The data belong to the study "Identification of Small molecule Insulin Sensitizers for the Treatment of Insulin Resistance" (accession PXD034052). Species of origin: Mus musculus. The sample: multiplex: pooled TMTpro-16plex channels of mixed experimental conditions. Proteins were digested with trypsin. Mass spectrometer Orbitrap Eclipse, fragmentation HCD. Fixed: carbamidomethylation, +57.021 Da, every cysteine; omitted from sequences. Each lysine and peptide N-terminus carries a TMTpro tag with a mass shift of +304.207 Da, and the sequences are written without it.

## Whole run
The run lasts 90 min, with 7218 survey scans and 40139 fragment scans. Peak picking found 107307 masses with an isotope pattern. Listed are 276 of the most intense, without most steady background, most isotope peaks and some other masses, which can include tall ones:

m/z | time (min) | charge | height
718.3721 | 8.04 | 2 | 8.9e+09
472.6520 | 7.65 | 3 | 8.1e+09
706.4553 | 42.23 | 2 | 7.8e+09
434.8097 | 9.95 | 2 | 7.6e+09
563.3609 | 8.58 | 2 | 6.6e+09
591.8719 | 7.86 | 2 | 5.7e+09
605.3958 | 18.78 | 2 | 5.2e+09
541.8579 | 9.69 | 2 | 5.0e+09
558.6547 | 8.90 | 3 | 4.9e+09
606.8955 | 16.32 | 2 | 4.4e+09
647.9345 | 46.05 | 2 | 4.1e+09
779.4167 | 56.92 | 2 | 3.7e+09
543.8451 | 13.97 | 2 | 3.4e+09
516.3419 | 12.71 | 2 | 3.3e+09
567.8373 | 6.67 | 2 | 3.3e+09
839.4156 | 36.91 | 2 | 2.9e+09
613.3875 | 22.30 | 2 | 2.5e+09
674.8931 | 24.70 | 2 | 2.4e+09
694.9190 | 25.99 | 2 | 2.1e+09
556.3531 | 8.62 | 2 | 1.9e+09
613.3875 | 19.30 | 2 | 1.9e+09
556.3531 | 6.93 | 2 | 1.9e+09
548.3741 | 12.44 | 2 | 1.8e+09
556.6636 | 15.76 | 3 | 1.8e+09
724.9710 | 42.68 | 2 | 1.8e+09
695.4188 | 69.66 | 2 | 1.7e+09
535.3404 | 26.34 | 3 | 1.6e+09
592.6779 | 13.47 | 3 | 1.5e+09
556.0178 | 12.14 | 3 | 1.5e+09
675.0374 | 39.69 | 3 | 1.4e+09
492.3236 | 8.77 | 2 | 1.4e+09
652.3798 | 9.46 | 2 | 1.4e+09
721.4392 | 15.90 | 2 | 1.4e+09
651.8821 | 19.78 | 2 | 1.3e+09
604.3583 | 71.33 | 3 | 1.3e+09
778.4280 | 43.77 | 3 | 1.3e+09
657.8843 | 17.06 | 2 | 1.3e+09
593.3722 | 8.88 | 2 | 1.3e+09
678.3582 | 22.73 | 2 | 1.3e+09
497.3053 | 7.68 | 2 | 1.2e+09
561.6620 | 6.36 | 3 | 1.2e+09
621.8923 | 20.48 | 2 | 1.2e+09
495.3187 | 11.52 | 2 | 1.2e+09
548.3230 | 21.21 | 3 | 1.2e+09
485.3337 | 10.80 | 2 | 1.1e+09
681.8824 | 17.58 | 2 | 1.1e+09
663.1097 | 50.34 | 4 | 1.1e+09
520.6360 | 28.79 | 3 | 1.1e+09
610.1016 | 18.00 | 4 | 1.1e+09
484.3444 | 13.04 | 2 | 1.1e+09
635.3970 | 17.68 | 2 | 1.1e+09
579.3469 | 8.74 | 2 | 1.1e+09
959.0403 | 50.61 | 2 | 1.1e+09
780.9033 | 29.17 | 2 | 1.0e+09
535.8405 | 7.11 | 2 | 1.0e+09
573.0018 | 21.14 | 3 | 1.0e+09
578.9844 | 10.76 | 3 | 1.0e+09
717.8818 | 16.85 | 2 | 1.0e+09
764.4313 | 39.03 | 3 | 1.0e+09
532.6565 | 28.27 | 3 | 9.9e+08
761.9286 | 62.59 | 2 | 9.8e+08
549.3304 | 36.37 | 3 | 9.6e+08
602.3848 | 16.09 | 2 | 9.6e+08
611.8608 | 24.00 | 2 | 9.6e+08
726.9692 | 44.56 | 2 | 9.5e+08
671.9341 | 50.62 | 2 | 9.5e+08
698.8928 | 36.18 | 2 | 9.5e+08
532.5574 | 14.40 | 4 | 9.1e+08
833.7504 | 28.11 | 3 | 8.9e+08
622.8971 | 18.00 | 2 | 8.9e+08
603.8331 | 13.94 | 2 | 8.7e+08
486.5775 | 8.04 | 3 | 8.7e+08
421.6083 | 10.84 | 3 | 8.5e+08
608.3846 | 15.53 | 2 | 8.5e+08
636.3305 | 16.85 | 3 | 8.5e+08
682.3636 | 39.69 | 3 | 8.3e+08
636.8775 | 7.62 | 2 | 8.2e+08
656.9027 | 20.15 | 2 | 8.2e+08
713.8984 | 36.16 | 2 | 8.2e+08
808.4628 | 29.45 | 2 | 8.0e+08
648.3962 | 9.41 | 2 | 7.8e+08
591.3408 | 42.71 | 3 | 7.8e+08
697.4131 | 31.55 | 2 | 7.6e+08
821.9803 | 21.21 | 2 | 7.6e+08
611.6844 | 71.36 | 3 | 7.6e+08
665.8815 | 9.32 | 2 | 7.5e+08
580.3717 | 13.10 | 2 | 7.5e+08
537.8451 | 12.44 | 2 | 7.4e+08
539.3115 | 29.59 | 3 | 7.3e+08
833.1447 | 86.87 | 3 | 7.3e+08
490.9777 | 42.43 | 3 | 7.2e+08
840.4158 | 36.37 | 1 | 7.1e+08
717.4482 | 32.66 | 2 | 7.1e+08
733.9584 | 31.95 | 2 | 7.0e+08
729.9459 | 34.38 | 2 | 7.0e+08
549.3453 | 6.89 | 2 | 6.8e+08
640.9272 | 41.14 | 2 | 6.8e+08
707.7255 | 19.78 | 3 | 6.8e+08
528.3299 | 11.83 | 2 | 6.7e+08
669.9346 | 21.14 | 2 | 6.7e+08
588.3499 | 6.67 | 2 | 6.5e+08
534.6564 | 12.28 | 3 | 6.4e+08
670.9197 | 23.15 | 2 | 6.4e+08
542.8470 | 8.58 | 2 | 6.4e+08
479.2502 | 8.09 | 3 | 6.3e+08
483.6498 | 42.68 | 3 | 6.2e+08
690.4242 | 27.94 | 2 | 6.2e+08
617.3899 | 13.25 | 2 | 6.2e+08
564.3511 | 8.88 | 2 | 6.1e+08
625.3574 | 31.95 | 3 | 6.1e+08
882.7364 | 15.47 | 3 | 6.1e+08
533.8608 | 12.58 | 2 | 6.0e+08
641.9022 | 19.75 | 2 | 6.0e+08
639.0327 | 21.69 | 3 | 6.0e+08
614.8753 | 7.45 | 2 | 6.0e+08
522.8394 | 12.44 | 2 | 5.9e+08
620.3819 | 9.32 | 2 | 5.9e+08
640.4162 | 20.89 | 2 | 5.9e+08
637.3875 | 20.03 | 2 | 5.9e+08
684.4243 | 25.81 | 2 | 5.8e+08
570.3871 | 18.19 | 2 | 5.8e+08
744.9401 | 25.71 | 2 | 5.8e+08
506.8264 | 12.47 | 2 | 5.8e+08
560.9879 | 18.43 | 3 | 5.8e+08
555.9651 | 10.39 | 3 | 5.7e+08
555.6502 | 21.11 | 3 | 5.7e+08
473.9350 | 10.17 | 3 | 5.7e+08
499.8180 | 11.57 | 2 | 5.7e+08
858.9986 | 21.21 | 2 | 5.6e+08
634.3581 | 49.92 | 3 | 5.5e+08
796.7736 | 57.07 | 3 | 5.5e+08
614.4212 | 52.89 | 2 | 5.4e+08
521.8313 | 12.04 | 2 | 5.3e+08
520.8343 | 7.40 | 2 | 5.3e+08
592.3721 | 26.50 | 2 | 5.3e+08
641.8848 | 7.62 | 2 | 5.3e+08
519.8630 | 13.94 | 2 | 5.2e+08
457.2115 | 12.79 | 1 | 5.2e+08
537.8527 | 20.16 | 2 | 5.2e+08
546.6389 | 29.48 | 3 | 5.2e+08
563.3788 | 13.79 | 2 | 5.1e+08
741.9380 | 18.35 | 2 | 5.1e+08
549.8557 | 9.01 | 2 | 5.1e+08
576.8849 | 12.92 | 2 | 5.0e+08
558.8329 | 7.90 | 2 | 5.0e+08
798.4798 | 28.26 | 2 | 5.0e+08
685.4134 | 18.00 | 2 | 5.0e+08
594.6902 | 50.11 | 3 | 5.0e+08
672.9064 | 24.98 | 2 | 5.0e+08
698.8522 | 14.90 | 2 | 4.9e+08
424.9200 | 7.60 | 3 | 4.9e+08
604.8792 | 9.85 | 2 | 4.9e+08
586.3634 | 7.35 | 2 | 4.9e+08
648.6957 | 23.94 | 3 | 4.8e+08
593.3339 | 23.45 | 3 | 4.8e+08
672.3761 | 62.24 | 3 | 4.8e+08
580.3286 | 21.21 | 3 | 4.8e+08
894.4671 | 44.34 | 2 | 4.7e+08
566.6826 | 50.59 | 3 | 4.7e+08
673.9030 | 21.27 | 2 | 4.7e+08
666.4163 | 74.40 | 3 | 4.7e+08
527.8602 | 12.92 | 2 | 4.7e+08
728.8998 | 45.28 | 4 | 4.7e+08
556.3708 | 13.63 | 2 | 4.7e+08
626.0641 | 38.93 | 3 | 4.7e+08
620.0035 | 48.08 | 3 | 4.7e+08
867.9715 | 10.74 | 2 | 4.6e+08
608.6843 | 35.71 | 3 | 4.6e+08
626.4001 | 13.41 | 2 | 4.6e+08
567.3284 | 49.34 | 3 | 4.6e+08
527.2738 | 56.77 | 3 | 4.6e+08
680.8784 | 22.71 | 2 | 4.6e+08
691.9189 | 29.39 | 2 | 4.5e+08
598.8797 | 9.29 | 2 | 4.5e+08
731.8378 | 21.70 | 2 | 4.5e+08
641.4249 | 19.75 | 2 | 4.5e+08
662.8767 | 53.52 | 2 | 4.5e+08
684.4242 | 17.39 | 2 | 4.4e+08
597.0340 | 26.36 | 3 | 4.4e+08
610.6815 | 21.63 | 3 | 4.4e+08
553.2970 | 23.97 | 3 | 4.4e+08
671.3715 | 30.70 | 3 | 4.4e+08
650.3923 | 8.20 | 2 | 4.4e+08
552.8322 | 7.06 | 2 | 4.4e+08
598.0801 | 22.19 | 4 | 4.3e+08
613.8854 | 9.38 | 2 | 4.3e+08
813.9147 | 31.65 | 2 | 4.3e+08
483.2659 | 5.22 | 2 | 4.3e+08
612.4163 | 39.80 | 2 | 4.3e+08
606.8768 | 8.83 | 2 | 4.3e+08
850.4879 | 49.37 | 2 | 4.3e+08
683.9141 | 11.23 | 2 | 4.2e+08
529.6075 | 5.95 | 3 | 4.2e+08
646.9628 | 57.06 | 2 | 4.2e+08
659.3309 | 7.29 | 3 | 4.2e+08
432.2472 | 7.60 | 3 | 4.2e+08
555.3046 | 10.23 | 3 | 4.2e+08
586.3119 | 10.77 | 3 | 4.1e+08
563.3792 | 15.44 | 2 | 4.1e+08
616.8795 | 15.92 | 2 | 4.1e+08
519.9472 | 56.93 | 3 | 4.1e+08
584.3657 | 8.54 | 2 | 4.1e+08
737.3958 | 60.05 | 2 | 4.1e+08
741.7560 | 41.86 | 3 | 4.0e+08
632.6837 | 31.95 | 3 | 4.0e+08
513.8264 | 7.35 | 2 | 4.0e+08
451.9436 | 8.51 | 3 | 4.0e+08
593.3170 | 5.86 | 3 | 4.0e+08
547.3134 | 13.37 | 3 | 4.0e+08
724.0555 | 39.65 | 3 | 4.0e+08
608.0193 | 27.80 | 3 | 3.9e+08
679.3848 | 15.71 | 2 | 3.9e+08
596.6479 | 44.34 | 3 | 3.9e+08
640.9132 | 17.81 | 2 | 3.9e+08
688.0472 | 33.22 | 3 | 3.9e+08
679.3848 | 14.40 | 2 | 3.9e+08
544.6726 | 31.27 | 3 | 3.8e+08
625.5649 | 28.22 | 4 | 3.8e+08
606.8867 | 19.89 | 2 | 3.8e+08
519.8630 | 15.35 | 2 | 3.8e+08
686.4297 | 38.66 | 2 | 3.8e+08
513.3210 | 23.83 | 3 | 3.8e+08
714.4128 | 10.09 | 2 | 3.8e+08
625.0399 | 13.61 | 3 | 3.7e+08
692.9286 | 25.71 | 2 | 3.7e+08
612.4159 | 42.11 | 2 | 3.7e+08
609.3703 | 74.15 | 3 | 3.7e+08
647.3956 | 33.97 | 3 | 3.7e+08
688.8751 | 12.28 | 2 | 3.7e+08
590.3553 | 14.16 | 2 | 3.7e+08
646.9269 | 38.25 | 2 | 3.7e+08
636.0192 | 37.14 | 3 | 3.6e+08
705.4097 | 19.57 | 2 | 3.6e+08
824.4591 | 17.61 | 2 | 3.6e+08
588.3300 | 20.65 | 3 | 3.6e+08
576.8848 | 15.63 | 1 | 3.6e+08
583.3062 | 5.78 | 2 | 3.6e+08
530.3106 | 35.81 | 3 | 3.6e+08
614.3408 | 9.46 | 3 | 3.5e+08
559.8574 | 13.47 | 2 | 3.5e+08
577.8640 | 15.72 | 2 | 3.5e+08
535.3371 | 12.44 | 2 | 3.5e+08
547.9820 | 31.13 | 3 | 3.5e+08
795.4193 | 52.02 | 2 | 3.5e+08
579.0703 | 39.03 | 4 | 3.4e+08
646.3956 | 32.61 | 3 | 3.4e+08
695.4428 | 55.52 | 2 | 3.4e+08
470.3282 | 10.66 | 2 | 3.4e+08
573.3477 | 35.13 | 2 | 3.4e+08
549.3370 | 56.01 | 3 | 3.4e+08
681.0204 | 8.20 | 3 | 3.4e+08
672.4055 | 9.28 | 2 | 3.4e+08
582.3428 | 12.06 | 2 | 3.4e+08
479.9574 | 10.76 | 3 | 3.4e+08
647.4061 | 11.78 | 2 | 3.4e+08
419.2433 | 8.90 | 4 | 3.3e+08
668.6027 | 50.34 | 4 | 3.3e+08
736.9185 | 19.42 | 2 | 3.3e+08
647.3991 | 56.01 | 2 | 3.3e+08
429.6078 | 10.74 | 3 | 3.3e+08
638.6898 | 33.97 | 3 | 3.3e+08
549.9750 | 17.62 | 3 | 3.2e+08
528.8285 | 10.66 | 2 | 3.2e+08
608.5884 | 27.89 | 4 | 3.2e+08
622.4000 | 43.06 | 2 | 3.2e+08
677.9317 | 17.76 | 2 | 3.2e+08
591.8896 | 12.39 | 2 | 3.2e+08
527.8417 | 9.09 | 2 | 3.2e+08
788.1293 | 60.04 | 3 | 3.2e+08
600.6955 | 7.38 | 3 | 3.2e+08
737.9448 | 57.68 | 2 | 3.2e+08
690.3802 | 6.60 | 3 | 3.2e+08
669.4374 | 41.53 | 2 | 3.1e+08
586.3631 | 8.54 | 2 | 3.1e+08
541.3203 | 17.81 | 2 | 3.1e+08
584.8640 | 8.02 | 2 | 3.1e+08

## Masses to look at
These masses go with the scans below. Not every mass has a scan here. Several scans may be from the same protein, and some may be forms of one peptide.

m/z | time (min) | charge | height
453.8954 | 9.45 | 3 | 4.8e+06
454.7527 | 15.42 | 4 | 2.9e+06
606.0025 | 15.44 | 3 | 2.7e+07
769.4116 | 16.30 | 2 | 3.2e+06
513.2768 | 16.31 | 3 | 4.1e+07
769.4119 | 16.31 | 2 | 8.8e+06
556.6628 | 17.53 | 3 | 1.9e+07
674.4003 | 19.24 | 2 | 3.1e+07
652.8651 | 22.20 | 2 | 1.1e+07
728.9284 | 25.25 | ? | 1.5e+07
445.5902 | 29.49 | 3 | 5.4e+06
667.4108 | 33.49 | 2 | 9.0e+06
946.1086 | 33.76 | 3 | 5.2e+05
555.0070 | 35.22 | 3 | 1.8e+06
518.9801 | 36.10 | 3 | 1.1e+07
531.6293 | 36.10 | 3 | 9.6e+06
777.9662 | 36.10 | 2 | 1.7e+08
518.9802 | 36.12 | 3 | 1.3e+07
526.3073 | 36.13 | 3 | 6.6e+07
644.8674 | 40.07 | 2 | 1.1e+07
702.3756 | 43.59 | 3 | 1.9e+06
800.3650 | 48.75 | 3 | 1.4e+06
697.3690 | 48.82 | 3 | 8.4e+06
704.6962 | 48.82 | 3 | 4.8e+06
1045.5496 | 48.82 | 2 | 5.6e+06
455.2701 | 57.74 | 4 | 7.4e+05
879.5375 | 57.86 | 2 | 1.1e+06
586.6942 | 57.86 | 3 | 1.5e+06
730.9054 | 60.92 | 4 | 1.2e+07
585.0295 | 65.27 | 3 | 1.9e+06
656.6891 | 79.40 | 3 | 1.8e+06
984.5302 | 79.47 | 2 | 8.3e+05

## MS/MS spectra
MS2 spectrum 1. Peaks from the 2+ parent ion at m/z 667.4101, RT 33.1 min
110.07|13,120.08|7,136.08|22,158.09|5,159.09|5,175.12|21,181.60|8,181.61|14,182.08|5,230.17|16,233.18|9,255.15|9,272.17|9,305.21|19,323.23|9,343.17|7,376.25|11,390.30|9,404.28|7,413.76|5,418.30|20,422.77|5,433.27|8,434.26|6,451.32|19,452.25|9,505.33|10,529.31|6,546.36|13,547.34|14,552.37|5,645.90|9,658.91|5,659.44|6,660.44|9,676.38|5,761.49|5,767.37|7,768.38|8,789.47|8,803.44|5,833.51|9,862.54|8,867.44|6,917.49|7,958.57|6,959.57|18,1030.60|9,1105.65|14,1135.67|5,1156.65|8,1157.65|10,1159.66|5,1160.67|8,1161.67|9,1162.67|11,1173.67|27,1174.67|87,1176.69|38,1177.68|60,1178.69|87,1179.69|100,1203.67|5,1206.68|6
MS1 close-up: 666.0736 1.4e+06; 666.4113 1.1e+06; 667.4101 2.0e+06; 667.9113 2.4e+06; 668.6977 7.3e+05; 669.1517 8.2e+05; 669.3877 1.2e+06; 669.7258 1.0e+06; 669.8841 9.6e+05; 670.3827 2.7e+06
Matched peaks: 175.12 -> y1 +R; 958.57 -> y9; 376.25 -> b1 +A; 433.27 -> b2 +G; 546.36 -> b3 +I; 659.44 -> b4 +L; 158.09 -> y1-NH3; 343.17 -> y3-NH3; 305.21 -> whole tag
ID: AGILTTLNAR (fairly high, 90%)

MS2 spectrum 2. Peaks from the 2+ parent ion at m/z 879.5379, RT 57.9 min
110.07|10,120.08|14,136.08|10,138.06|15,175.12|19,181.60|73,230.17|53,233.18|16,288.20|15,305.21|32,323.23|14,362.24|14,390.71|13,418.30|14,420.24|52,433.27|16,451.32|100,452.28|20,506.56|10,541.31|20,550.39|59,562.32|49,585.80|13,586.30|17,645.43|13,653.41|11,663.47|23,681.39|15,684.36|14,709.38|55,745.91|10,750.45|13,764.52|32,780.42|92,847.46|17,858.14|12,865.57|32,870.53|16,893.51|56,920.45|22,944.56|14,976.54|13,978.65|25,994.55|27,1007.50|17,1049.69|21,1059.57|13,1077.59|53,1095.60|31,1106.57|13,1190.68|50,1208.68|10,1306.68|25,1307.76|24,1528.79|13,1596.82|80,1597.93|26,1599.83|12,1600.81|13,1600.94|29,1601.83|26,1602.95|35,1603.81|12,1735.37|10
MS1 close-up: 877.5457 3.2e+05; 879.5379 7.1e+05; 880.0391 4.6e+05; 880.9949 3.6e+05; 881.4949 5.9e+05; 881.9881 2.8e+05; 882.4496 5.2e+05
Matched peaks: 451.32 -> y1 +K; 550.39 -> y2 +V; 663.47 -> y3 +I; 764.52 -> y4 +T; 865.57 -> y5 +T; 978.65 -> y6 +L; 1049.69 -> y7 +A; 362.24 -> b1 +G; 433.27 -> b2 +A; 562.32 -> b3 +E; 709.38 -> b4 +F; 780.42 -> b5 +A; 893.51 -> b6 +L; 994.55 -> b7 +T; 1095.60 -> b8 +T; 1208.68 -> b9 +I; 1307.76 -> b10 +V; 976.54 -> b7-H2O; 1077.59 -> b8-H2O; 1190.68 -> b9-H2O; 681.39 -> a4; 870.53 -> precursor-H2O^2; 120.08 -> imm. F; 305.21 -> whole tag
ID: GAEFALTTIVK (high, 99%)

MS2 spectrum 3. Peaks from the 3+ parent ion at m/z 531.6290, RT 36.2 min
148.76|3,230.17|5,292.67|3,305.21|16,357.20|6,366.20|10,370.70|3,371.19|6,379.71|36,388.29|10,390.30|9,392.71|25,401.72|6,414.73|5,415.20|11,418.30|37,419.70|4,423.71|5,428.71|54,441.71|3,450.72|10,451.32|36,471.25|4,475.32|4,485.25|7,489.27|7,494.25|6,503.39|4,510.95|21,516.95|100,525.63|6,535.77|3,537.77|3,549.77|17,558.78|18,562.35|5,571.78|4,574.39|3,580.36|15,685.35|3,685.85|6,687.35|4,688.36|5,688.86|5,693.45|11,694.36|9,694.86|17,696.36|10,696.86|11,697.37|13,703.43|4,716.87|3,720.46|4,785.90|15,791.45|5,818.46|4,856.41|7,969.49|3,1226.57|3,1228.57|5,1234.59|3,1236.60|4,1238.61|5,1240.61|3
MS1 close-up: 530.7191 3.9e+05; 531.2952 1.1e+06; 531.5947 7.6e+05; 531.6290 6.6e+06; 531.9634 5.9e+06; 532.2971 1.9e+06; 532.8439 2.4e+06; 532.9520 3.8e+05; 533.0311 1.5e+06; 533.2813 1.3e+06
Matched peaks: 451.32 -> y1 +K; 580.36 -> y2 +E; 693.45 -> y3 +L; 423.71 -> y4^2 +D(ca); 537.77 -> y6^2 +VE; 418.30 -> b1 +L; 562.35 -> y2-H2O; 415.20 -> y4-NH3^2; 390.30 -> a1; 525.63 -> precursor-H2O^3; 305.21 -> whole tag
ID: LTVEDLEK + a calcium ion in place of two protons (+37.947 Da) (site open) (fairly high, 90%)

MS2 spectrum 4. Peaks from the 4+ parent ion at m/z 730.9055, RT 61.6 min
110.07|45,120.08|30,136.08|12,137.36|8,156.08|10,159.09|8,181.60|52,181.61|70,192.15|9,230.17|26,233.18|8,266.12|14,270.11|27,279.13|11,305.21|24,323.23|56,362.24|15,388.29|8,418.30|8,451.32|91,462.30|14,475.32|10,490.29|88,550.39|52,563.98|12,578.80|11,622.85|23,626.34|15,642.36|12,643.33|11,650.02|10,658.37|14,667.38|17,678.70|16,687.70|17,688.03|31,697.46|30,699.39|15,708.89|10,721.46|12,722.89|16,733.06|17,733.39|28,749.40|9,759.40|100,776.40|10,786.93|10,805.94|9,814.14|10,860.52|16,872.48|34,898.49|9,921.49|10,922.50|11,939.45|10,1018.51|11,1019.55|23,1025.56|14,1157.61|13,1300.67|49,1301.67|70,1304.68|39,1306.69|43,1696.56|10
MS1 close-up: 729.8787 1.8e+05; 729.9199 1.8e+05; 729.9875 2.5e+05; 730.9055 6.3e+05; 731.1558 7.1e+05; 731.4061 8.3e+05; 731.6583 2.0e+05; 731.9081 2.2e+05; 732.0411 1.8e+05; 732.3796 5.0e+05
Matched peaks: none made
ID: none found

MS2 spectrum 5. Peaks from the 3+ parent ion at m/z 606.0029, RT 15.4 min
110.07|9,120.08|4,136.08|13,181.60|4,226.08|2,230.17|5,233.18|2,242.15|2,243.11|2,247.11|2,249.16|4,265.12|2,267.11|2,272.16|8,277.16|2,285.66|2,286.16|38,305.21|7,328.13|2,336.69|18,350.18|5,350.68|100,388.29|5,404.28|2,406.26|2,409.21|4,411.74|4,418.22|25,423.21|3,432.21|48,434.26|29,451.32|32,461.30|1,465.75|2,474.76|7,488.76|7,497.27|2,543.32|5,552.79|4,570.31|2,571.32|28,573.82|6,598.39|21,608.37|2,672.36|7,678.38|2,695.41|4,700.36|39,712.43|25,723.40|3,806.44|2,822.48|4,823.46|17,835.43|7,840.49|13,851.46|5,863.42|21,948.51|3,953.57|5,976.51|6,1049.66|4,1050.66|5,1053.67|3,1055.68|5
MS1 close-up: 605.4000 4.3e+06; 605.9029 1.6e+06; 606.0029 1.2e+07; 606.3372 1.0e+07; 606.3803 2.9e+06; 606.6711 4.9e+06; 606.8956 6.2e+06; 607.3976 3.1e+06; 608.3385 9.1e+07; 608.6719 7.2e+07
Matched peaks: 451.32 -> y1 +K; 598.39 -> y2 +F; 712.43 -> y3 +N; 840.49 -> y4 +Q; 953.57 -> y5 +I; 434.26 -> b1 +E; 571.32 -> b2 +H; 286.16 -> b2^2; 700.36 -> b3 +E; 350.68 -> b3^2; 863.42 -> b4 +Y; 432.21 -> b4^2; 976.51 -> b5 +I; 488.76 -> b5^2; 552.79 -> b6^2 +Q; 695.41 -> y3-NH3; 822.48 -> y4-H2O; 823.46 -> y4-NH3; 277.16 -> b2-H2O^2; 423.21 -> b4-H2O^2; 406.26 -> a1; 543.32 -> a2; 672.36 -> a3; 835.43 -> a4; 948.51 -> a5; 242.15 -> int IQ; 243.11 -> int QN; 267.11 -> int HE; 110.07 -> imm. H; 120.08 -> imm. F; 136.08 -> imm. Y; 305.21 -> whole tag
ID: EHEYIQNFK (high, 99%)

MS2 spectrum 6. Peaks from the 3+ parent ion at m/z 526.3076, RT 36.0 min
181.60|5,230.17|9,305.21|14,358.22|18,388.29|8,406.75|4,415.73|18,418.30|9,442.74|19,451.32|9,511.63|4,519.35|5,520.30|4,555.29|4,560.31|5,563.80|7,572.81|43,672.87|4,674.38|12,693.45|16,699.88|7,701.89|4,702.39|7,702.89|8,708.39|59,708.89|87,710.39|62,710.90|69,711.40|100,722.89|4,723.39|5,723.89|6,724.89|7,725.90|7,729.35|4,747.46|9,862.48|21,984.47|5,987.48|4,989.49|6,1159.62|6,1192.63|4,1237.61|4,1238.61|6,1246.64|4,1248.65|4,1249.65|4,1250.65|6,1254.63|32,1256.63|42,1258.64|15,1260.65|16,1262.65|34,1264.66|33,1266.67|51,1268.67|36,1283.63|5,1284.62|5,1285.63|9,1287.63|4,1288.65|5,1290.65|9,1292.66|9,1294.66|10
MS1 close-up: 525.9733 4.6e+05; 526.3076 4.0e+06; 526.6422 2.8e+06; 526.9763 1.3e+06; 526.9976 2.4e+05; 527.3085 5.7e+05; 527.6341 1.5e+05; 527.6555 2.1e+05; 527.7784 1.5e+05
Matched peaks: 451.32 -> y1 +K; 693.45 -> y3 +LE; 415.73 -> y4^2 +D(na); 1159.62 -> y7 +TVE; 418.30 -> b1 +L; 519.35 -> b2 +T; 747.46 -> b4 +VE; 520.30 -> precursor-H2O^3; 305.21 -> whole tag
ID: LTVEDLEK plus a sodium ion in place of a proton (+21.982 Da), site not determined (low, 40%)

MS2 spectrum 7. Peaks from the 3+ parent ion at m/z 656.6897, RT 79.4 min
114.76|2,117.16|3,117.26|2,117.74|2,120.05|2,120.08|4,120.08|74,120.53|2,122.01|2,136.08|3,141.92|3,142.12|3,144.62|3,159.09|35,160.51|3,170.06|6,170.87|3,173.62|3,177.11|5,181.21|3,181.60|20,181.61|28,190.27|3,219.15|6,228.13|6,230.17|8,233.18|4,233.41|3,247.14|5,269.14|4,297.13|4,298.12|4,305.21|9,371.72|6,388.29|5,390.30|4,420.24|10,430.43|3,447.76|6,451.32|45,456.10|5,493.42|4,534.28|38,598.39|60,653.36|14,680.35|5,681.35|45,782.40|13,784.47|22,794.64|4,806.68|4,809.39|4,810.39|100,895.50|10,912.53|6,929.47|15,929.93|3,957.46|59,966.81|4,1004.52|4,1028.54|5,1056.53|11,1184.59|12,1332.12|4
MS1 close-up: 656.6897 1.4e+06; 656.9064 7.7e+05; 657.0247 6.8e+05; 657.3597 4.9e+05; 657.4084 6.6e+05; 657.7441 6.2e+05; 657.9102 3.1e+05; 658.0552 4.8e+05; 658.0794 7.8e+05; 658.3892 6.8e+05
Matched peaks: 451.32 -> y1 +K; 598.39 -> y2 +F; 784.47 -> y3 +W; 912.53 -> y4 +Q; 420.24 -> b1 +D; 534.28 -> b2 +N; 681.35 -> b3 +F; 810.39 -> b4 +E; 957.46 -> b5 +F; 1056.53 -> b6 +V; 1184.59 -> b7 +Q; 895.50 -> y4-NH3; 653.36 -> a3; 782.40 -> a4; 929.47 -> a5; 1028.54 -> a6; 219.15 -> int FV-CO; 228.13 -> int VQ; 247.14 -> int FV; 120.08 -> imm. F; 159.09 -> imm. W; 305.21 -> whole tag
ID: DNFEFVQWFK (high, 99%)

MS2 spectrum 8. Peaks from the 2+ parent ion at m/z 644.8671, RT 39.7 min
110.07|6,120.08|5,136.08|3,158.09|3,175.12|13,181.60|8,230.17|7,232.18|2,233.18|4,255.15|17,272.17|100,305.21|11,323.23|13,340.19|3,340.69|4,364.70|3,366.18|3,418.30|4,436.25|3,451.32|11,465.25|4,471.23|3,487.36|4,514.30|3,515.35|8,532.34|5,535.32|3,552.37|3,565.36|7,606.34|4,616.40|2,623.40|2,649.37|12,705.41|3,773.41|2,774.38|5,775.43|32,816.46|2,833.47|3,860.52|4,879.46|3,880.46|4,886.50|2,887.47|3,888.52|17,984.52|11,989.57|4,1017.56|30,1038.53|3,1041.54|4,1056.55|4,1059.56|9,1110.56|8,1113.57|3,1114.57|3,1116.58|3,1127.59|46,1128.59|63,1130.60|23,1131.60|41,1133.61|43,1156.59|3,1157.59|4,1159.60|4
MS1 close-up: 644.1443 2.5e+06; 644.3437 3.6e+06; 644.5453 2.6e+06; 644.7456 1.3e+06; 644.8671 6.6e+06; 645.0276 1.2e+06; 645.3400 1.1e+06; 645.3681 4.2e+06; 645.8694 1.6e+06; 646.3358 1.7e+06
Matched peaks: 175.12 -> y1 +R; 272.17 -> y2 +P; 514.30 -> y4 +IE; 774.38 -> y6 +EM; 887.47 -> y7 +L; 515.35 -> b2 +PL; 775.43 -> b4 +EM; 888.52 -> b5 +I; 1017.56 -> b6 +E; 158.09 -> y1-NH3; 255.15 -> y2-NH3; 487.36 -> a2; 616.40 -> a3; 860.52 -> a5; 989.57 -> a6; 471.23 -> int MIEP; 305.21 -> whole tag
ID: PLEMIEPR (high, 99%)

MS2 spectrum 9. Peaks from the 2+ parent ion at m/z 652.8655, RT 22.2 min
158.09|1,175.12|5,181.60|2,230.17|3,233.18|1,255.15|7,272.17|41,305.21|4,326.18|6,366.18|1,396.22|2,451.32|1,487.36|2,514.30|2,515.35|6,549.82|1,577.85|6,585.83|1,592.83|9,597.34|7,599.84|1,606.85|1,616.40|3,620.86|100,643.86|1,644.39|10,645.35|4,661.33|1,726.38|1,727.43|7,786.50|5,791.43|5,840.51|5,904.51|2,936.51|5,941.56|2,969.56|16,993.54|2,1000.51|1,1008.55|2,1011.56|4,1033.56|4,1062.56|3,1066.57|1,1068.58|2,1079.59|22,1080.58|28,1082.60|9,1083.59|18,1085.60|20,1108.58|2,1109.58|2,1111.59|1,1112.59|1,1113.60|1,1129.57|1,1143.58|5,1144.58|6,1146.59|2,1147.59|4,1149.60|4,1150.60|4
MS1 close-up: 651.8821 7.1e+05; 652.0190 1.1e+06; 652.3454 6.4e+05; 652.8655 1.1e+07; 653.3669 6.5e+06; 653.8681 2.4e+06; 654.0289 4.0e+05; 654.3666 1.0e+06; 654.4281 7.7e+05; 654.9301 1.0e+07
Against scan 8, this peptide measures about 16.00 Da heavier. Shared peaks include scan 8's b2, y1, y2 and y4. Moved by the same mass: that scan's b4 to 791.43, b5 to 904.51, b6 to 1033.56.
Matched peaks: 175.12 -> y1 +R; 272.17 -> y2 +P; 514.30 -> y4 +IE; 661.33 -> y5 +M(ox); 515.35 -> b2 +PL; 644.39 -> b3 +E; 791.43 -> b4 +M(ox); 904.51 -> b5 +I; 1033.56 -> b6 +E; 158.09 -> y1-NH3; 255.15 -> y2-NH3; 597.34 -> y5-CH4SO; 726.38 -> y6-CH4SO; 727.43 -> b4-CH4SO; 840.51 -> b5-CH4SO; 969.56 -> b6-CH4SO; 1112.59 -> b7-H2O; 487.36 -> a2; 616.40 -> a3; 620.86 -> precursor-CH4SO^2; 643.86 -> precursor-H2O^2; 305.21 -> whole tag; 1113.60 -> b7-H2O+i
ID: PLEM(ox)IEPR (high, 99%)

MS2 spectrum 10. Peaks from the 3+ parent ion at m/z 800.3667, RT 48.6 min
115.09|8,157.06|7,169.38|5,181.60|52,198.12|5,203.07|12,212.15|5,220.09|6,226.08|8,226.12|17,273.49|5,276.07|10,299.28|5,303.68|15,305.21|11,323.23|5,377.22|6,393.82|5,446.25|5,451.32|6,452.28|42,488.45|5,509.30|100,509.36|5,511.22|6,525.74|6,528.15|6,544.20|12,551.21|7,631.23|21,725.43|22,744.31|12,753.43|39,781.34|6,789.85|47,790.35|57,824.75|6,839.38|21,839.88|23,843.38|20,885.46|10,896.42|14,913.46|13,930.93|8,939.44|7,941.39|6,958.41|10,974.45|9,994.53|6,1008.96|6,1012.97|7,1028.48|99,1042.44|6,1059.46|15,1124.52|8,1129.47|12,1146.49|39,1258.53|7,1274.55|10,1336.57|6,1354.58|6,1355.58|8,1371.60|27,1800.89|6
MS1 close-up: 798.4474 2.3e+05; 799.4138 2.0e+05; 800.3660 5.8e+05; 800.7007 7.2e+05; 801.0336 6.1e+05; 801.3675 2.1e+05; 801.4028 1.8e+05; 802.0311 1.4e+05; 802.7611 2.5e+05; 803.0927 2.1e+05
Matched peaks: none made
ID: unidentified

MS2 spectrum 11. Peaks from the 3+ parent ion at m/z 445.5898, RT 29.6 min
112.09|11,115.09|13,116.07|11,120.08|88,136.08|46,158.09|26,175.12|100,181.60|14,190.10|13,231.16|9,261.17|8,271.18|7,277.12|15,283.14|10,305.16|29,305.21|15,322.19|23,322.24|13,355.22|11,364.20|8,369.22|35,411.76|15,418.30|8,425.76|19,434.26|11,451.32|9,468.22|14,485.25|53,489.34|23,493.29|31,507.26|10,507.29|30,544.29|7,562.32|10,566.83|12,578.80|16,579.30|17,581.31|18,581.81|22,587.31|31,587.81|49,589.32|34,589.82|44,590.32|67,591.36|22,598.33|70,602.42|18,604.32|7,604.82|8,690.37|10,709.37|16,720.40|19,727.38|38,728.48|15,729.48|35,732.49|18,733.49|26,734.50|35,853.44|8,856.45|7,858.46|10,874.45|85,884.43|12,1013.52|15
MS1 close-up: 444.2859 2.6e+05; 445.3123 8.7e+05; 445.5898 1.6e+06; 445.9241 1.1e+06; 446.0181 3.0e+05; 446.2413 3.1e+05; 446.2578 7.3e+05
Matched peaks: 175.12 -> y1 +R; 322.19 -> y2 +F; 485.25 -> y3 +Y; 598.33 -> y4 +L; 727.38 -> y5 +E; 874.45 -> y6 +F; 231.16 -> b1^2 +R; 369.22 -> b3^2 +FE; 425.76 -> b4^2 +L; 507.29 -> b5^2 +Y; 158.09 -> y1-NH3; 305.16 -> y2-NH3; 468.22 -> y3-NH3; 581.31 -> y4-NH3; 709.37 -> y5-H2O; 591.36 -> b2-NH3; 720.40 -> b3-NH3; 277.12 -> int FE; 112.09 -> imm. R-NH3; 120.08 -> imm. F; 136.08 -> imm. Y; 305.21 -> whole tag
ID: RFELYFR (high, 99%)

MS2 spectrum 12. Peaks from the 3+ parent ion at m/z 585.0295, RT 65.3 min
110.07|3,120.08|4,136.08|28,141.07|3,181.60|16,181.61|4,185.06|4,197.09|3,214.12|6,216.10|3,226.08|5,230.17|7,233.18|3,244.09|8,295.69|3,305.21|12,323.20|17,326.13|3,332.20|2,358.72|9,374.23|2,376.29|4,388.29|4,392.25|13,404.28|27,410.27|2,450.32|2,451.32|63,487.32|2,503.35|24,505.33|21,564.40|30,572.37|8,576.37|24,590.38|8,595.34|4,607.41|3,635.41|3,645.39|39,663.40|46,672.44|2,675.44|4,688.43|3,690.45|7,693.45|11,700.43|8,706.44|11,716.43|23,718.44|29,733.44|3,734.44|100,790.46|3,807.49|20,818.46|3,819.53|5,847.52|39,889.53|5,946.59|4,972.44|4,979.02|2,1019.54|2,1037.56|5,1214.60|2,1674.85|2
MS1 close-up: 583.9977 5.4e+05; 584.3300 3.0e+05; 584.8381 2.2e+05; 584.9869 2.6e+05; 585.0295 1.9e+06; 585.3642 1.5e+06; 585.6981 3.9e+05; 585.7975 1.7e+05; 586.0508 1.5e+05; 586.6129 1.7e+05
Matched peaks: 451.32 -> y1 +K; 564.40 -> y2 +L; 693.45 -> y3 +E; 807.49 -> y4 +N; 392.25 -> b1 +S; 505.33 -> b2 +I; 576.37 -> b3 +A; 663.40 -> b4 +S; 734.44 -> b5 +A; 847.52 -> b6 +I; 946.59 -> b7 +V; 675.44 -> y3-H2O; 790.46 -> y4-NH3; 889.53 -> y5-NH3; 487.32 -> b2-H2O; 645.39 -> b4-H2O; 716.43 -> b5-H2O; 635.41 -> a4; 706.44 -> a5; 819.53 -> a6; 214.12 -> int VN; 216.10 -> int NE-CO; 226.08 -> int NE-H2O; 244.09 -> int NE; 305.21 -> whole tag
ID: SIASAIVNELK (high, 99%)

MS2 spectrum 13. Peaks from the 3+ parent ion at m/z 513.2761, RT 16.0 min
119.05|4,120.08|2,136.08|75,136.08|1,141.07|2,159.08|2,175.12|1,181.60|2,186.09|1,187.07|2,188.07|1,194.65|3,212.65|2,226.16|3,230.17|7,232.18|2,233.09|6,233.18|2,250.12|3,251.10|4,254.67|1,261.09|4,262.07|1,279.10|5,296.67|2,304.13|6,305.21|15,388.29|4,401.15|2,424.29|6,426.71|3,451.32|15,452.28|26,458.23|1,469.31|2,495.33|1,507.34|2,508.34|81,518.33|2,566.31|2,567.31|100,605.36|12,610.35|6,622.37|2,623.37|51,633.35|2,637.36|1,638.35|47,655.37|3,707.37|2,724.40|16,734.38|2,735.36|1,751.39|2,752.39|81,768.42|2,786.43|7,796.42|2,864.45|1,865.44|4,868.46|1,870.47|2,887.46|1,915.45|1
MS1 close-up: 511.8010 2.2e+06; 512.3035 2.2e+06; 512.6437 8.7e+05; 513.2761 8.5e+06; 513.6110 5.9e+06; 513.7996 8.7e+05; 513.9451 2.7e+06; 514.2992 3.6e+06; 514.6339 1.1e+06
Matched peaks: 451.32 -> y1 +K; 226.16 -> y1^2; 508.34 -> y2 +G; 254.67 -> y2^2; 623.37 -> y3 +D; 786.43 -> y4 +Y; 452.28 -> b1 +F; 567.31 -> b2 +D; 638.35 -> b3 +A; 752.39 -> b4 +N; 915.45 -> b5 +Y; 605.36 -> y3-H2O; 768.42 -> y4-H2O; 734.38 -> b4-H2O; 735.36 -> b4-NH3; 424.29 -> a1; 610.35 -> a3; 724.40 -> a4; 887.46 -> a5; 159.08 -> int DA-CO; 186.09 -> int AN; 187.07 -> int DA; 251.10 -> int YD-CO; 279.10 -> int YD; 120.08 -> imm. F; 136.08 -> imm. Y; 305.21 -> whole tag
ID: FDANYDGK (high, 99%)

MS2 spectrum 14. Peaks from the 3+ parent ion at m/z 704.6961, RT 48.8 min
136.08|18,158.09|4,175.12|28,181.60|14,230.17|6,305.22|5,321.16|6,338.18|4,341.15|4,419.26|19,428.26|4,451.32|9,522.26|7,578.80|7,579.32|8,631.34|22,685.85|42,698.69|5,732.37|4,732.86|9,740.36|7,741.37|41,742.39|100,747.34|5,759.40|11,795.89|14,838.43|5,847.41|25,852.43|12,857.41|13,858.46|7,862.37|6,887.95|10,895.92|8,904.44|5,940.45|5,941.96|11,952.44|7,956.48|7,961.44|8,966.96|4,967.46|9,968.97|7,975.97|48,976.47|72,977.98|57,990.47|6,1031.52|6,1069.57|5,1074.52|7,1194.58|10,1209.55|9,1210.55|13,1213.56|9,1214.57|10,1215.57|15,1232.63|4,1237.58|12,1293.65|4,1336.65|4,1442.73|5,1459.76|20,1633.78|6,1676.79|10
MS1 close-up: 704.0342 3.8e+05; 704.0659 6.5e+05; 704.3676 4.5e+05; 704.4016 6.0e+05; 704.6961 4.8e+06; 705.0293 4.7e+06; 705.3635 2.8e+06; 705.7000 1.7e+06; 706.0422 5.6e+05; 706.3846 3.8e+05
Matched peaks: none made
ID: unknown

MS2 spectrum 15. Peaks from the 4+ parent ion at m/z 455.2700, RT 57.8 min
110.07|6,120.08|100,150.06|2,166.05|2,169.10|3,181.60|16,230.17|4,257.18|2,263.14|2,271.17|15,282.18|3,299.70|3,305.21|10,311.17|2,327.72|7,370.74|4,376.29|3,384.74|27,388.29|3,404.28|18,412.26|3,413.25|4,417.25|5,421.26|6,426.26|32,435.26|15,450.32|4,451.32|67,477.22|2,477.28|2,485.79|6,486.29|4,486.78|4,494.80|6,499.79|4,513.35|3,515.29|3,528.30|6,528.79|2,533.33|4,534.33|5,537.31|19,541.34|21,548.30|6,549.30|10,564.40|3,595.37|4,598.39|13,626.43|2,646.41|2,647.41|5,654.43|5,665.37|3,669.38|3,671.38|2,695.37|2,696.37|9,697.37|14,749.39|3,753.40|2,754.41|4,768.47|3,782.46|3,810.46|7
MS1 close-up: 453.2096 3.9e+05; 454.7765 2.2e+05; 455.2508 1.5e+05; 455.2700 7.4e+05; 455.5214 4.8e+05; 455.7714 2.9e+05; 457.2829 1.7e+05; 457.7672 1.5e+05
Matched peaks: 451.32 -> y1 +K; 598.39 -> y2 +F; 299.70 -> y2^2; 404.28 -> b1 +V; 541.34 -> b2 +H; 271.17 -> b2^2; 654.43 -> b3 +L; 327.72 -> b3^2; 768.47 -> b4 +N; 384.74 -> b4^2; 435.26 -> b5^2 +T; 537.31 -> b7^2 +FG; 426.26 -> b5-H2O^2; 499.79 -> b6-H2O^2; 528.30 -> b7-H2O^2; 528.79 -> b7-NH3^2; 376.29 -> a1; 513.35 -> a2; 626.43 -> a3; 110.07 -> imm. H; 120.08 -> imm. F; 305.21 -> whole tag
ID: VHLNTFGFFK (high, 99%)

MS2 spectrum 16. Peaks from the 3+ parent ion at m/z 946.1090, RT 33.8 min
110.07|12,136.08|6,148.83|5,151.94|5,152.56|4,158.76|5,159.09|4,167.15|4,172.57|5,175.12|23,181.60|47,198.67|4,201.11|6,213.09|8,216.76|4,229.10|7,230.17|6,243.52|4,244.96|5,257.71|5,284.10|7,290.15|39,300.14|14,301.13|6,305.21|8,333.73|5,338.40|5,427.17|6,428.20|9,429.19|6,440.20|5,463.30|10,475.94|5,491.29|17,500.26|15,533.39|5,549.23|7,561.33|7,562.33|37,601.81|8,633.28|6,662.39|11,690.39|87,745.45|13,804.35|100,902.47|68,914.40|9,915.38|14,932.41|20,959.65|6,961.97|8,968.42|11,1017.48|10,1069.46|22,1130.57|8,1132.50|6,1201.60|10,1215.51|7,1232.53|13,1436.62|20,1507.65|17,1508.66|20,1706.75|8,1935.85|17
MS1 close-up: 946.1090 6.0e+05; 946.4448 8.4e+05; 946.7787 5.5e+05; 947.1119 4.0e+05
Matched peaks: 175.12 -> y1 +R; 290.15 -> y2 +D; 549.23 -> y5 +SGD; 804.35 -> y8 +PAS; 932.41 -> y9 +Q; 1069.46 -> y10 +H; 1232.53 -> y11 +Y; 1436.62 -> y13 +GF; 1507.65 -> y14 +A; 1706.75 -> y16 +AQ; 491.29 -> b1 +W; 562.33 -> b2 +A; 690.39 -> b3 +Q; 902.47 -> b5 +PD; 1130.57 -> b7 +PM; 1201.60 -> b8 +A; 914.40 -> y9-H2O; 915.38 -> y9-NH3; 1215.51 -> y11-NH3; 463.30 -> a1; 662.39 -> a3; 201.11 -> int PM-CO; 213.09 -> int PD; 229.10 -> int PM; 300.14 -> int PMA; 301.13 -> int YH; 428.20 -> int PMAQ; 429.19 -> int YHQ; 110.07 -> imm. H; 136.08 -> imm. Y; 159.09 -> imm. W; 305.21 -> whole tag; 1508.66 -> y14+i
ID: WAQPDPMAQAGFYHQPASSGDDR (high, 99%)

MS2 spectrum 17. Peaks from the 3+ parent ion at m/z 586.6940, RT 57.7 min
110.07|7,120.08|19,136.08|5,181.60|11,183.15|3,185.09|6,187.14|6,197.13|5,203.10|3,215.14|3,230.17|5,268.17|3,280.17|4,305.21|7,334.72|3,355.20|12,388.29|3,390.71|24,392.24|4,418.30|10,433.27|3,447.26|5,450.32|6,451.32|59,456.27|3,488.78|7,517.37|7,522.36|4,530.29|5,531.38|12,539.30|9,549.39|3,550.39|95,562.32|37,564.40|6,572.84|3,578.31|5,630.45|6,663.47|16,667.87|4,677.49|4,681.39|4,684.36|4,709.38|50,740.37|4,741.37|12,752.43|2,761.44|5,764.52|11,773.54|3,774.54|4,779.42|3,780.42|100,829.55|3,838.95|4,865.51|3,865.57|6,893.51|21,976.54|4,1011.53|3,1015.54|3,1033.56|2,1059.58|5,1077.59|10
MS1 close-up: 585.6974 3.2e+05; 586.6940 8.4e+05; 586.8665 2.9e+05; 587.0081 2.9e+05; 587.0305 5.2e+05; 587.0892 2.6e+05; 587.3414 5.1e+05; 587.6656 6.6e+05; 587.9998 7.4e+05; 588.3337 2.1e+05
Same neutral mass as scan 2, in a different charge state and at about the same time. Shared peaks include scan 2's b4, b5, b6, y1, y2, y3, y4 and y5.
Matched peaks: 451.32 -> y1 +K; 550.39 -> y2 +V; 663.47 -> y3 +I; 764.52 -> y4 +T; 865.57 -> y5 +T; 433.27 -> b2 +GA; 562.32 -> b3 +E; 709.38 -> b4 +F; 780.42 -> b5 +A; 893.51 -> b6 +L; 976.54 -> b7-H2O; 1077.59 -> b8-H2O; 681.39 -> a4; 752.43 -> a5; 865.51 -> a6; 185.09 -> int TT-H2O; 187.14 -> int LT-CO; 197.13 -> int LT-H2O; 203.10 -> int TT; 215.14 -> int LT; 120.08 -> imm. F; 305.21 -> whole tag
ID: GAEFALTTIVK (high, 99%)

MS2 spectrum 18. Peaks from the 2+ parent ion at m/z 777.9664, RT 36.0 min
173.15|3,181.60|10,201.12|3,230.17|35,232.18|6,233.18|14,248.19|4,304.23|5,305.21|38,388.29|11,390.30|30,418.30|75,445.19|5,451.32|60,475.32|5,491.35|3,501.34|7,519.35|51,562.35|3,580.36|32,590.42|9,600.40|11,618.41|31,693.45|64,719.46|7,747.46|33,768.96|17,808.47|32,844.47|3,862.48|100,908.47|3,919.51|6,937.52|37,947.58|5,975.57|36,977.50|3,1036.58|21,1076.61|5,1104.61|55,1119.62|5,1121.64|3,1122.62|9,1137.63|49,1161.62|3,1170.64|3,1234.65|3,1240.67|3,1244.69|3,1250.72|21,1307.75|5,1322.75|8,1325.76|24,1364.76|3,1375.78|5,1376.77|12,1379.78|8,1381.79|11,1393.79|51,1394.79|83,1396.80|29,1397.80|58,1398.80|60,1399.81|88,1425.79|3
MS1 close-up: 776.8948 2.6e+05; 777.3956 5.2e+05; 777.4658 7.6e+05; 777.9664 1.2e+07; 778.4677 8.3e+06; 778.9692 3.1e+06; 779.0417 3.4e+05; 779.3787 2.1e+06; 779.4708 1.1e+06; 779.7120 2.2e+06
Compared with scan 3, this peptide measures about 37.95 Da lighter. Shared peaks include scan 3's b1, y1, y2 and y3.
Matched peaks: 451.32 -> y1 +K; 580.36 -> y2 +E; 693.45 -> y3 +L; 808.47 -> y4 +D; 937.52 -> y5 +E; 1036.58 -> y6 +V; 1137.63 -> y7 +T; 418.30 -> b1 +L; 519.35 -> b2 +T; 618.41 -> b3 +V; 747.46 -> b4 +E; 862.48 -> b5 +D; 975.57 -> b6 +L; 1104.61 -> b7 +E; 562.35 -> y2-H2O; 919.51 -> y5-H2O; 1119.62 -> y7-H2O; 501.34 -> b2-H2O; 600.40 -> b3-H2O; 844.47 -> b5-H2O; 390.30 -> a1; 491.35 -> a2; 590.42 -> a3; 719.46 -> a4; 947.58 -> a6; 1076.61 -> a7; 768.96 -> precursor-H2O^2; 201.12 -> int TV; 445.19 -> int TVED; 305.21 -> whole tag
ID: LTVEDLEK (high, 99%)

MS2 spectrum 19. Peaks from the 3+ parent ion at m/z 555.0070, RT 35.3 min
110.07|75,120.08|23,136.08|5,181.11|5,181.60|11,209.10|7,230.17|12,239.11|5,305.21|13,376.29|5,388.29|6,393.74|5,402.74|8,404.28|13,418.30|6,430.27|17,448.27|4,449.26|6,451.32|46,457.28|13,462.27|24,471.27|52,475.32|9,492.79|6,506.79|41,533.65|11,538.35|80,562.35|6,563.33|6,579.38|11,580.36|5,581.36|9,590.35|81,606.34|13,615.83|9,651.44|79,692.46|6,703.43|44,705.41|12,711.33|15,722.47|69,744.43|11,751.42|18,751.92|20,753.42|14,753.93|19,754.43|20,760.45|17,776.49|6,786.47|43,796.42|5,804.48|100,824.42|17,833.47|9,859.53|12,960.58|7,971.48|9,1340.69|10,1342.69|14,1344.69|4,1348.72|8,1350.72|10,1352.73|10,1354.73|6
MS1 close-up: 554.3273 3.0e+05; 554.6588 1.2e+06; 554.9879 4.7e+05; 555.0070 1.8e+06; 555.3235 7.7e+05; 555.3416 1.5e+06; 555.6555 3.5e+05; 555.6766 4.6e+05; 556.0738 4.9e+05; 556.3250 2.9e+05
Matched peaks: 451.32 -> y1 +K; 538.35 -> y2 +S; 651.44 -> y3 +L; 722.47 -> y4 +A; 859.53 -> y5 +H; 430.27 -> y5^2; 960.58 -> y6 +T; 404.28 -> b1 +V; 475.32 -> b2 +A; 590.35 -> b3 +D; 703.43 -> b4 +I; 804.48 -> b5 +T; 471.27 -> b6^2 +H; 506.79 -> b7^2 +A; 563.33 -> b8^2 +L; 786.47 -> b5-H2O; 462.27 -> b6-H2O^2; 376.29 -> a1; 562.35 -> a3; 776.49 -> a5; 181.11 -> int HA-CO; 209.10 -> int HA; 239.11 -> int TH; 110.07 -> imm. H; 305.21 -> whole tag
ID: VADITHALSK (high, 99%)

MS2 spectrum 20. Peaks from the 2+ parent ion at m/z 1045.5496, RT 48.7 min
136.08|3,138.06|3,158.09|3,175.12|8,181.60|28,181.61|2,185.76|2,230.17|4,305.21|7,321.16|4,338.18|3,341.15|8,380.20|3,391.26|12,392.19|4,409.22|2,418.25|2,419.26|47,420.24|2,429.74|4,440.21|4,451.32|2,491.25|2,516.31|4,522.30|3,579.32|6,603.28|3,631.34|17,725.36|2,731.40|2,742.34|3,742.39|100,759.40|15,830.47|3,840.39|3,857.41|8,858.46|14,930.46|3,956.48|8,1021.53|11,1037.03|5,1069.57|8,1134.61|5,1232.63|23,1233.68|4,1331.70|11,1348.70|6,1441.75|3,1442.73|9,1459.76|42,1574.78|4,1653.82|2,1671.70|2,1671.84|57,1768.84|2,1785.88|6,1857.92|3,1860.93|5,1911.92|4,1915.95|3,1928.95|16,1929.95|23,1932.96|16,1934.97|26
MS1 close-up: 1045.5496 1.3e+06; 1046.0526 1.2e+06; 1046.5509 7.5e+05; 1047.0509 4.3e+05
Matched peaks: 175.12 -> y1 +R; 338.18 -> y2 +Y; 409.22 -> y3 +A; 522.30 -> y4 +L; 579.32 -> y5 +G; 742.39 -> y6 +Y; 857.41 -> y7 +D; 956.48 -> y8 +V; 1069.57 -> y9 +L; 1232.63 -> y10 +Y; 1331.70 -> y11 +V; 1459.76 -> y12 +Q; 1574.78 -> y13 +D; 1671.84 -> y14 +P; 419.26 -> b1 +N; 516.31 -> b2 +P; 631.34 -> b3 +D; 759.40 -> b4 +Q; 858.46 -> b5 +V; 1021.53 -> b6 +Y; 1134.61 -> b7 +L; 1233.68 -> b8 +V; 1348.70 -> b9 +D; 158.09 -> y1-NH3; 321.16 -> y2-NH3; 392.19 -> y3-NH3; 725.36 -> y6-NH3; 840.39 -> y7-NH3; 1441.75 -> y12-H2O; 1442.73 -> y12-NH3; 1653.82 -> y14-H2O; 391.26 -> a1; 731.40 -> a4; 830.47 -> a5; 1037.03 -> precursor-NH3^2; 341.15 -> int PDQ; 440.21 -> int PDQV; 491.25 -> int YLVD; 603.28 -> int PDQVY; 136.08 -> imm. Y; 305.21 -> whole tag
ID: NPDQVYLVDYGLAYR (high, 99%)

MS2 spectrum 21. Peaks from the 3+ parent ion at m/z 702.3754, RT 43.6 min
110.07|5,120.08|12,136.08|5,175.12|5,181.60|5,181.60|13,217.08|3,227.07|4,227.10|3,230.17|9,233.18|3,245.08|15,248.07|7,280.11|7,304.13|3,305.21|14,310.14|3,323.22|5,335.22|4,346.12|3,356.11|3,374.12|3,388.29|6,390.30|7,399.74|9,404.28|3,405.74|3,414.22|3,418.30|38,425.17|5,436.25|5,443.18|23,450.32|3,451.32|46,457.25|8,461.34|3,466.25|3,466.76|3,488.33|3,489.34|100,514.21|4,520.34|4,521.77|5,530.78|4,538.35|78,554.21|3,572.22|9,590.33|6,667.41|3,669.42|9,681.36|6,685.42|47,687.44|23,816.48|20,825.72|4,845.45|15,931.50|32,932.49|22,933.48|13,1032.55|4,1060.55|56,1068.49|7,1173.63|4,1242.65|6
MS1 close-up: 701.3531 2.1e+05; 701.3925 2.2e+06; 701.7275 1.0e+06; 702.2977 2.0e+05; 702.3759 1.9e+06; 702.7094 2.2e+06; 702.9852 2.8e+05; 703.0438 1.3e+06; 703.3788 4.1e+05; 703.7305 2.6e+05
Matched peaks: 451.32 -> y1 +K; 538.35 -> y2 +S; 685.42 -> y3 +F; 845.45 -> y4 +C; 418.30 -> b1 +L; 489.34 -> b2 +A; 687.44 -> b4 +PT; 816.48 -> b5 +E; 931.50 -> b6 +D; 1060.55 -> b7 +E; 1173.63 -> b8 +L; 520.34 -> y2-H2O; 667.41 -> y3-H2O; 414.22 -> y4-H2O^2; 669.42 -> b4-H2O; 1242.65 -> b9-H2O; 390.30 -> a1; 461.34 -> a2; 1032.55 -> a7; 217.08 -> int ED-CO; 227.07 -> int ED-H2O; 245.08 -> int ED; 248.07 -> int SC; 346.12 -> int TED; 356.11 -> int EDE-H2O; 374.12 -> int EDE; 443.18 -> int PTED; 572.22 -> int PTEDE; 120.08 -> imm. F; 305.21 -> whole tag
ID: LAPTEDELSCFSK (high, 99%)

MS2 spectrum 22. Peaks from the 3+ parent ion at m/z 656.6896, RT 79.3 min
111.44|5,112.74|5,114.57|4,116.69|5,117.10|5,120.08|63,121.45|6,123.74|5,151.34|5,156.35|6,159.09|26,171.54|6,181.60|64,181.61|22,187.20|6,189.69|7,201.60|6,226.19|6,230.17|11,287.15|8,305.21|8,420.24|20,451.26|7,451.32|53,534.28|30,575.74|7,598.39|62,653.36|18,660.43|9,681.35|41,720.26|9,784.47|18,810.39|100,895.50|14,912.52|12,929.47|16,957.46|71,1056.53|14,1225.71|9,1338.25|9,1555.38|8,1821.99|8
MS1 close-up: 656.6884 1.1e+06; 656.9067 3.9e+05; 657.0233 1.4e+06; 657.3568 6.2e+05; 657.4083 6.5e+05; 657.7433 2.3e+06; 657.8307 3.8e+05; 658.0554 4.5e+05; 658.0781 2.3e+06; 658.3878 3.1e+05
The same precursor as scan 7 and at about the same time. The peaks in common include that scan's b3, b4, b5, b6, y1, y2, y3 and y4.
Matched peaks: 451.32 -> y1 +K; 598.39 -> y2 +F; 784.47 -> y3 +W; 912.52 -> y4 +Q; 420.24 -> b1 +D; 534.28 -> b2 +N; 681.35 -> b3 +F; 810.39 -> b4 +E; 957.46 -> b5 +F; 1056.53 -> b6 +V; 895.50 -> y4-NH3; 653.36 -> a3; 929.47 -> a5; 120.08 -> imm. F; 159.09 -> imm. W; 305.21 -> whole tag
ID: DNFEFVQWFK (high, 99%)

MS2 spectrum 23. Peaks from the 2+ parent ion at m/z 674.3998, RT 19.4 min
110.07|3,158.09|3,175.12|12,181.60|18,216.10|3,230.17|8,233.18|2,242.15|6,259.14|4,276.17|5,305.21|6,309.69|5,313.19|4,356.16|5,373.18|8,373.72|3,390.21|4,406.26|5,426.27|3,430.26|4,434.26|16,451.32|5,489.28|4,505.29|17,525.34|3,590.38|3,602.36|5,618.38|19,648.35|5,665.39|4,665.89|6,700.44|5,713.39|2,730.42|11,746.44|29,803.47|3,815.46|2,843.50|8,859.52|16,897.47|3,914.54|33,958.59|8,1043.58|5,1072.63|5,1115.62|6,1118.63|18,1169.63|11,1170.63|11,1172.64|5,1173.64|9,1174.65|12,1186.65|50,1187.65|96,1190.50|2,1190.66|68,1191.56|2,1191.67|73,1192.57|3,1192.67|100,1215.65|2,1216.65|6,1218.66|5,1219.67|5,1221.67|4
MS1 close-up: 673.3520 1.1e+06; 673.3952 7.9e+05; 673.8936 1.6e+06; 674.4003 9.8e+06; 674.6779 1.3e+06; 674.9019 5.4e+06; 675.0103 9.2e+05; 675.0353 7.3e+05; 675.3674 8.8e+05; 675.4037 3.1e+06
Matched peaks: 175.12 -> y1 +R; 276.17 -> y2 +T; 390.21 -> y3 +N; 489.28 -> y4 +V; 602.36 -> y5 +L; 730.42 -> y6 +Q; 843.50 -> y7 +I; 914.54 -> y8 +A; 434.26 -> b1 +E; 505.29 -> b2 +A; 618.38 -> b3 +I; 746.44 -> b4 +Q; 859.52 -> b5 +L; 958.59 -> b6 +V; 1072.63 -> b7 +N; 158.09 -> y1-NH3; 259.14 -> y2-NH3; 373.18 -> y3-NH3; 713.39 -> y6-NH3; 406.26 -> a1; 590.38 -> a3; 665.39 -> precursor-H2O^2; 665.89 -> precursor-NH3^2; 313.19 -> int AIQ; 426.27 -> int AIQL; 305.21 -> whole tag
ID: EAIQLVNTR (high, 99%)

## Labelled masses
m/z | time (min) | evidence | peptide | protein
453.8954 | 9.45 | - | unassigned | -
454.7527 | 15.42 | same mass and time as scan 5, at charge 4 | EHEYIQNFK | Mapre1
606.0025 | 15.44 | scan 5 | EHEYIQNFK | Mapre1
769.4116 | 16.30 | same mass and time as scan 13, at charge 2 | FDANYDGK | Mapre1 (or a close relative)
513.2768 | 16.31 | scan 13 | FDANYDGK | Mapre1 (or a close relative)
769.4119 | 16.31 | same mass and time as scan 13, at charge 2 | FDANYDGK | Mapre1 (or a close relative)
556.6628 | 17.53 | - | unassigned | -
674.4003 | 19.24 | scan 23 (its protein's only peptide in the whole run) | EAIQLVNTR | Aldh18a1 (rests on one peptide)
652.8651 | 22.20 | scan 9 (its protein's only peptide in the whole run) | PLEM(ox)IEPR | Rps16 (rests on one peptide)
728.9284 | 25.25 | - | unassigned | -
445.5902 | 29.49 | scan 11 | RFELYFR | Mcm7
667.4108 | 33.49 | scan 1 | AGILTTLNAR | Mcm7
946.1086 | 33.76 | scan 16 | WAQPDPMAQAGFYHQPASSGDDR | Birc6
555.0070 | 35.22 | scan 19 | VADITHALSK | Rab3gap1
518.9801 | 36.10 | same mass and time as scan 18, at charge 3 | LTVEDLEK | Mapre1
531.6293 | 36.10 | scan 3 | LTVEDLEK and a calcium ion in place of two protons (+37.947 Da), position not fixed by the fragments | Mapre1
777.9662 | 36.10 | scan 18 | LTVEDLEK | Mapre1
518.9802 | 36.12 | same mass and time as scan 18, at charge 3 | LTVEDLEK | Mapre1
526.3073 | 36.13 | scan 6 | LTVEDLEK plus a sodium ion in place of a proton (+21.982 Da), site not determined (only a guess) | Mapre1, if the peptide is right
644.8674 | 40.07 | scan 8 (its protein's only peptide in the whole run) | PLEMIEPR | Rps16 (rests on one peptide)
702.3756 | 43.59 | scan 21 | LAPTEDELSCFSK | Atf7ip
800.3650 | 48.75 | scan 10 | unassigned | -
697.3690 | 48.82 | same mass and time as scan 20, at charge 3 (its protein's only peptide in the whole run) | NPDQVYLVDYGLAYR | Vrk1 (rests on one peptide)
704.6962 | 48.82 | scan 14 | unassigned | -
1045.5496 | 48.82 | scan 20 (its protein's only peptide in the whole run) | NPDQVYLVDYGLAYR | Vrk1 (rests on one peptide)
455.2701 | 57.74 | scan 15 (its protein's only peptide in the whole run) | VHLNTFGFFK | Gpr107 (rests on one peptide)
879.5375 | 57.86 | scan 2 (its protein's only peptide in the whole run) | GAEFALTTIVK | Btaf1 (rests on one peptide)
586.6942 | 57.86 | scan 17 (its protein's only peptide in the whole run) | GAEFALTTIVK | Btaf1 (rests on one peptide)
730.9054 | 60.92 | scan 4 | unassigned | -
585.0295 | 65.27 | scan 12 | SIASAIVNELK | Birc6
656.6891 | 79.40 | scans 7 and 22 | DNFEFVQWFK | Mapre1
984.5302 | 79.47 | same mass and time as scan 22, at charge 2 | DNFEFVQWFK | Mapre1

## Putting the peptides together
- Scans 1 and 11: 2 peptides of DNA replication licensing factor MCM7 (Mcm7, Q61881). These scans cover residues 133-139 and 472-481 of its 719 residues.
- Scans 3, 5, 7, 13, 18 and 22: 4 peptides of Microtubule-associated protein RP/EB family member 1 (Mapre1, Q61166). These scans cover residues 68-76, 103-112, 115-122 and 205-212 of its 268 residues. 1 of the peptides could also come from a close relative. Scan 6 may belong here too.
- Scans 12 and 16: 2 peptides of Dual E2 ubiquitin-conjugating enzyme/E3 ubiquitin-protein ligase BIRC6 (Birc6, O88738). These scans cover residues 233-243 and 306-328 of its 4882 residues.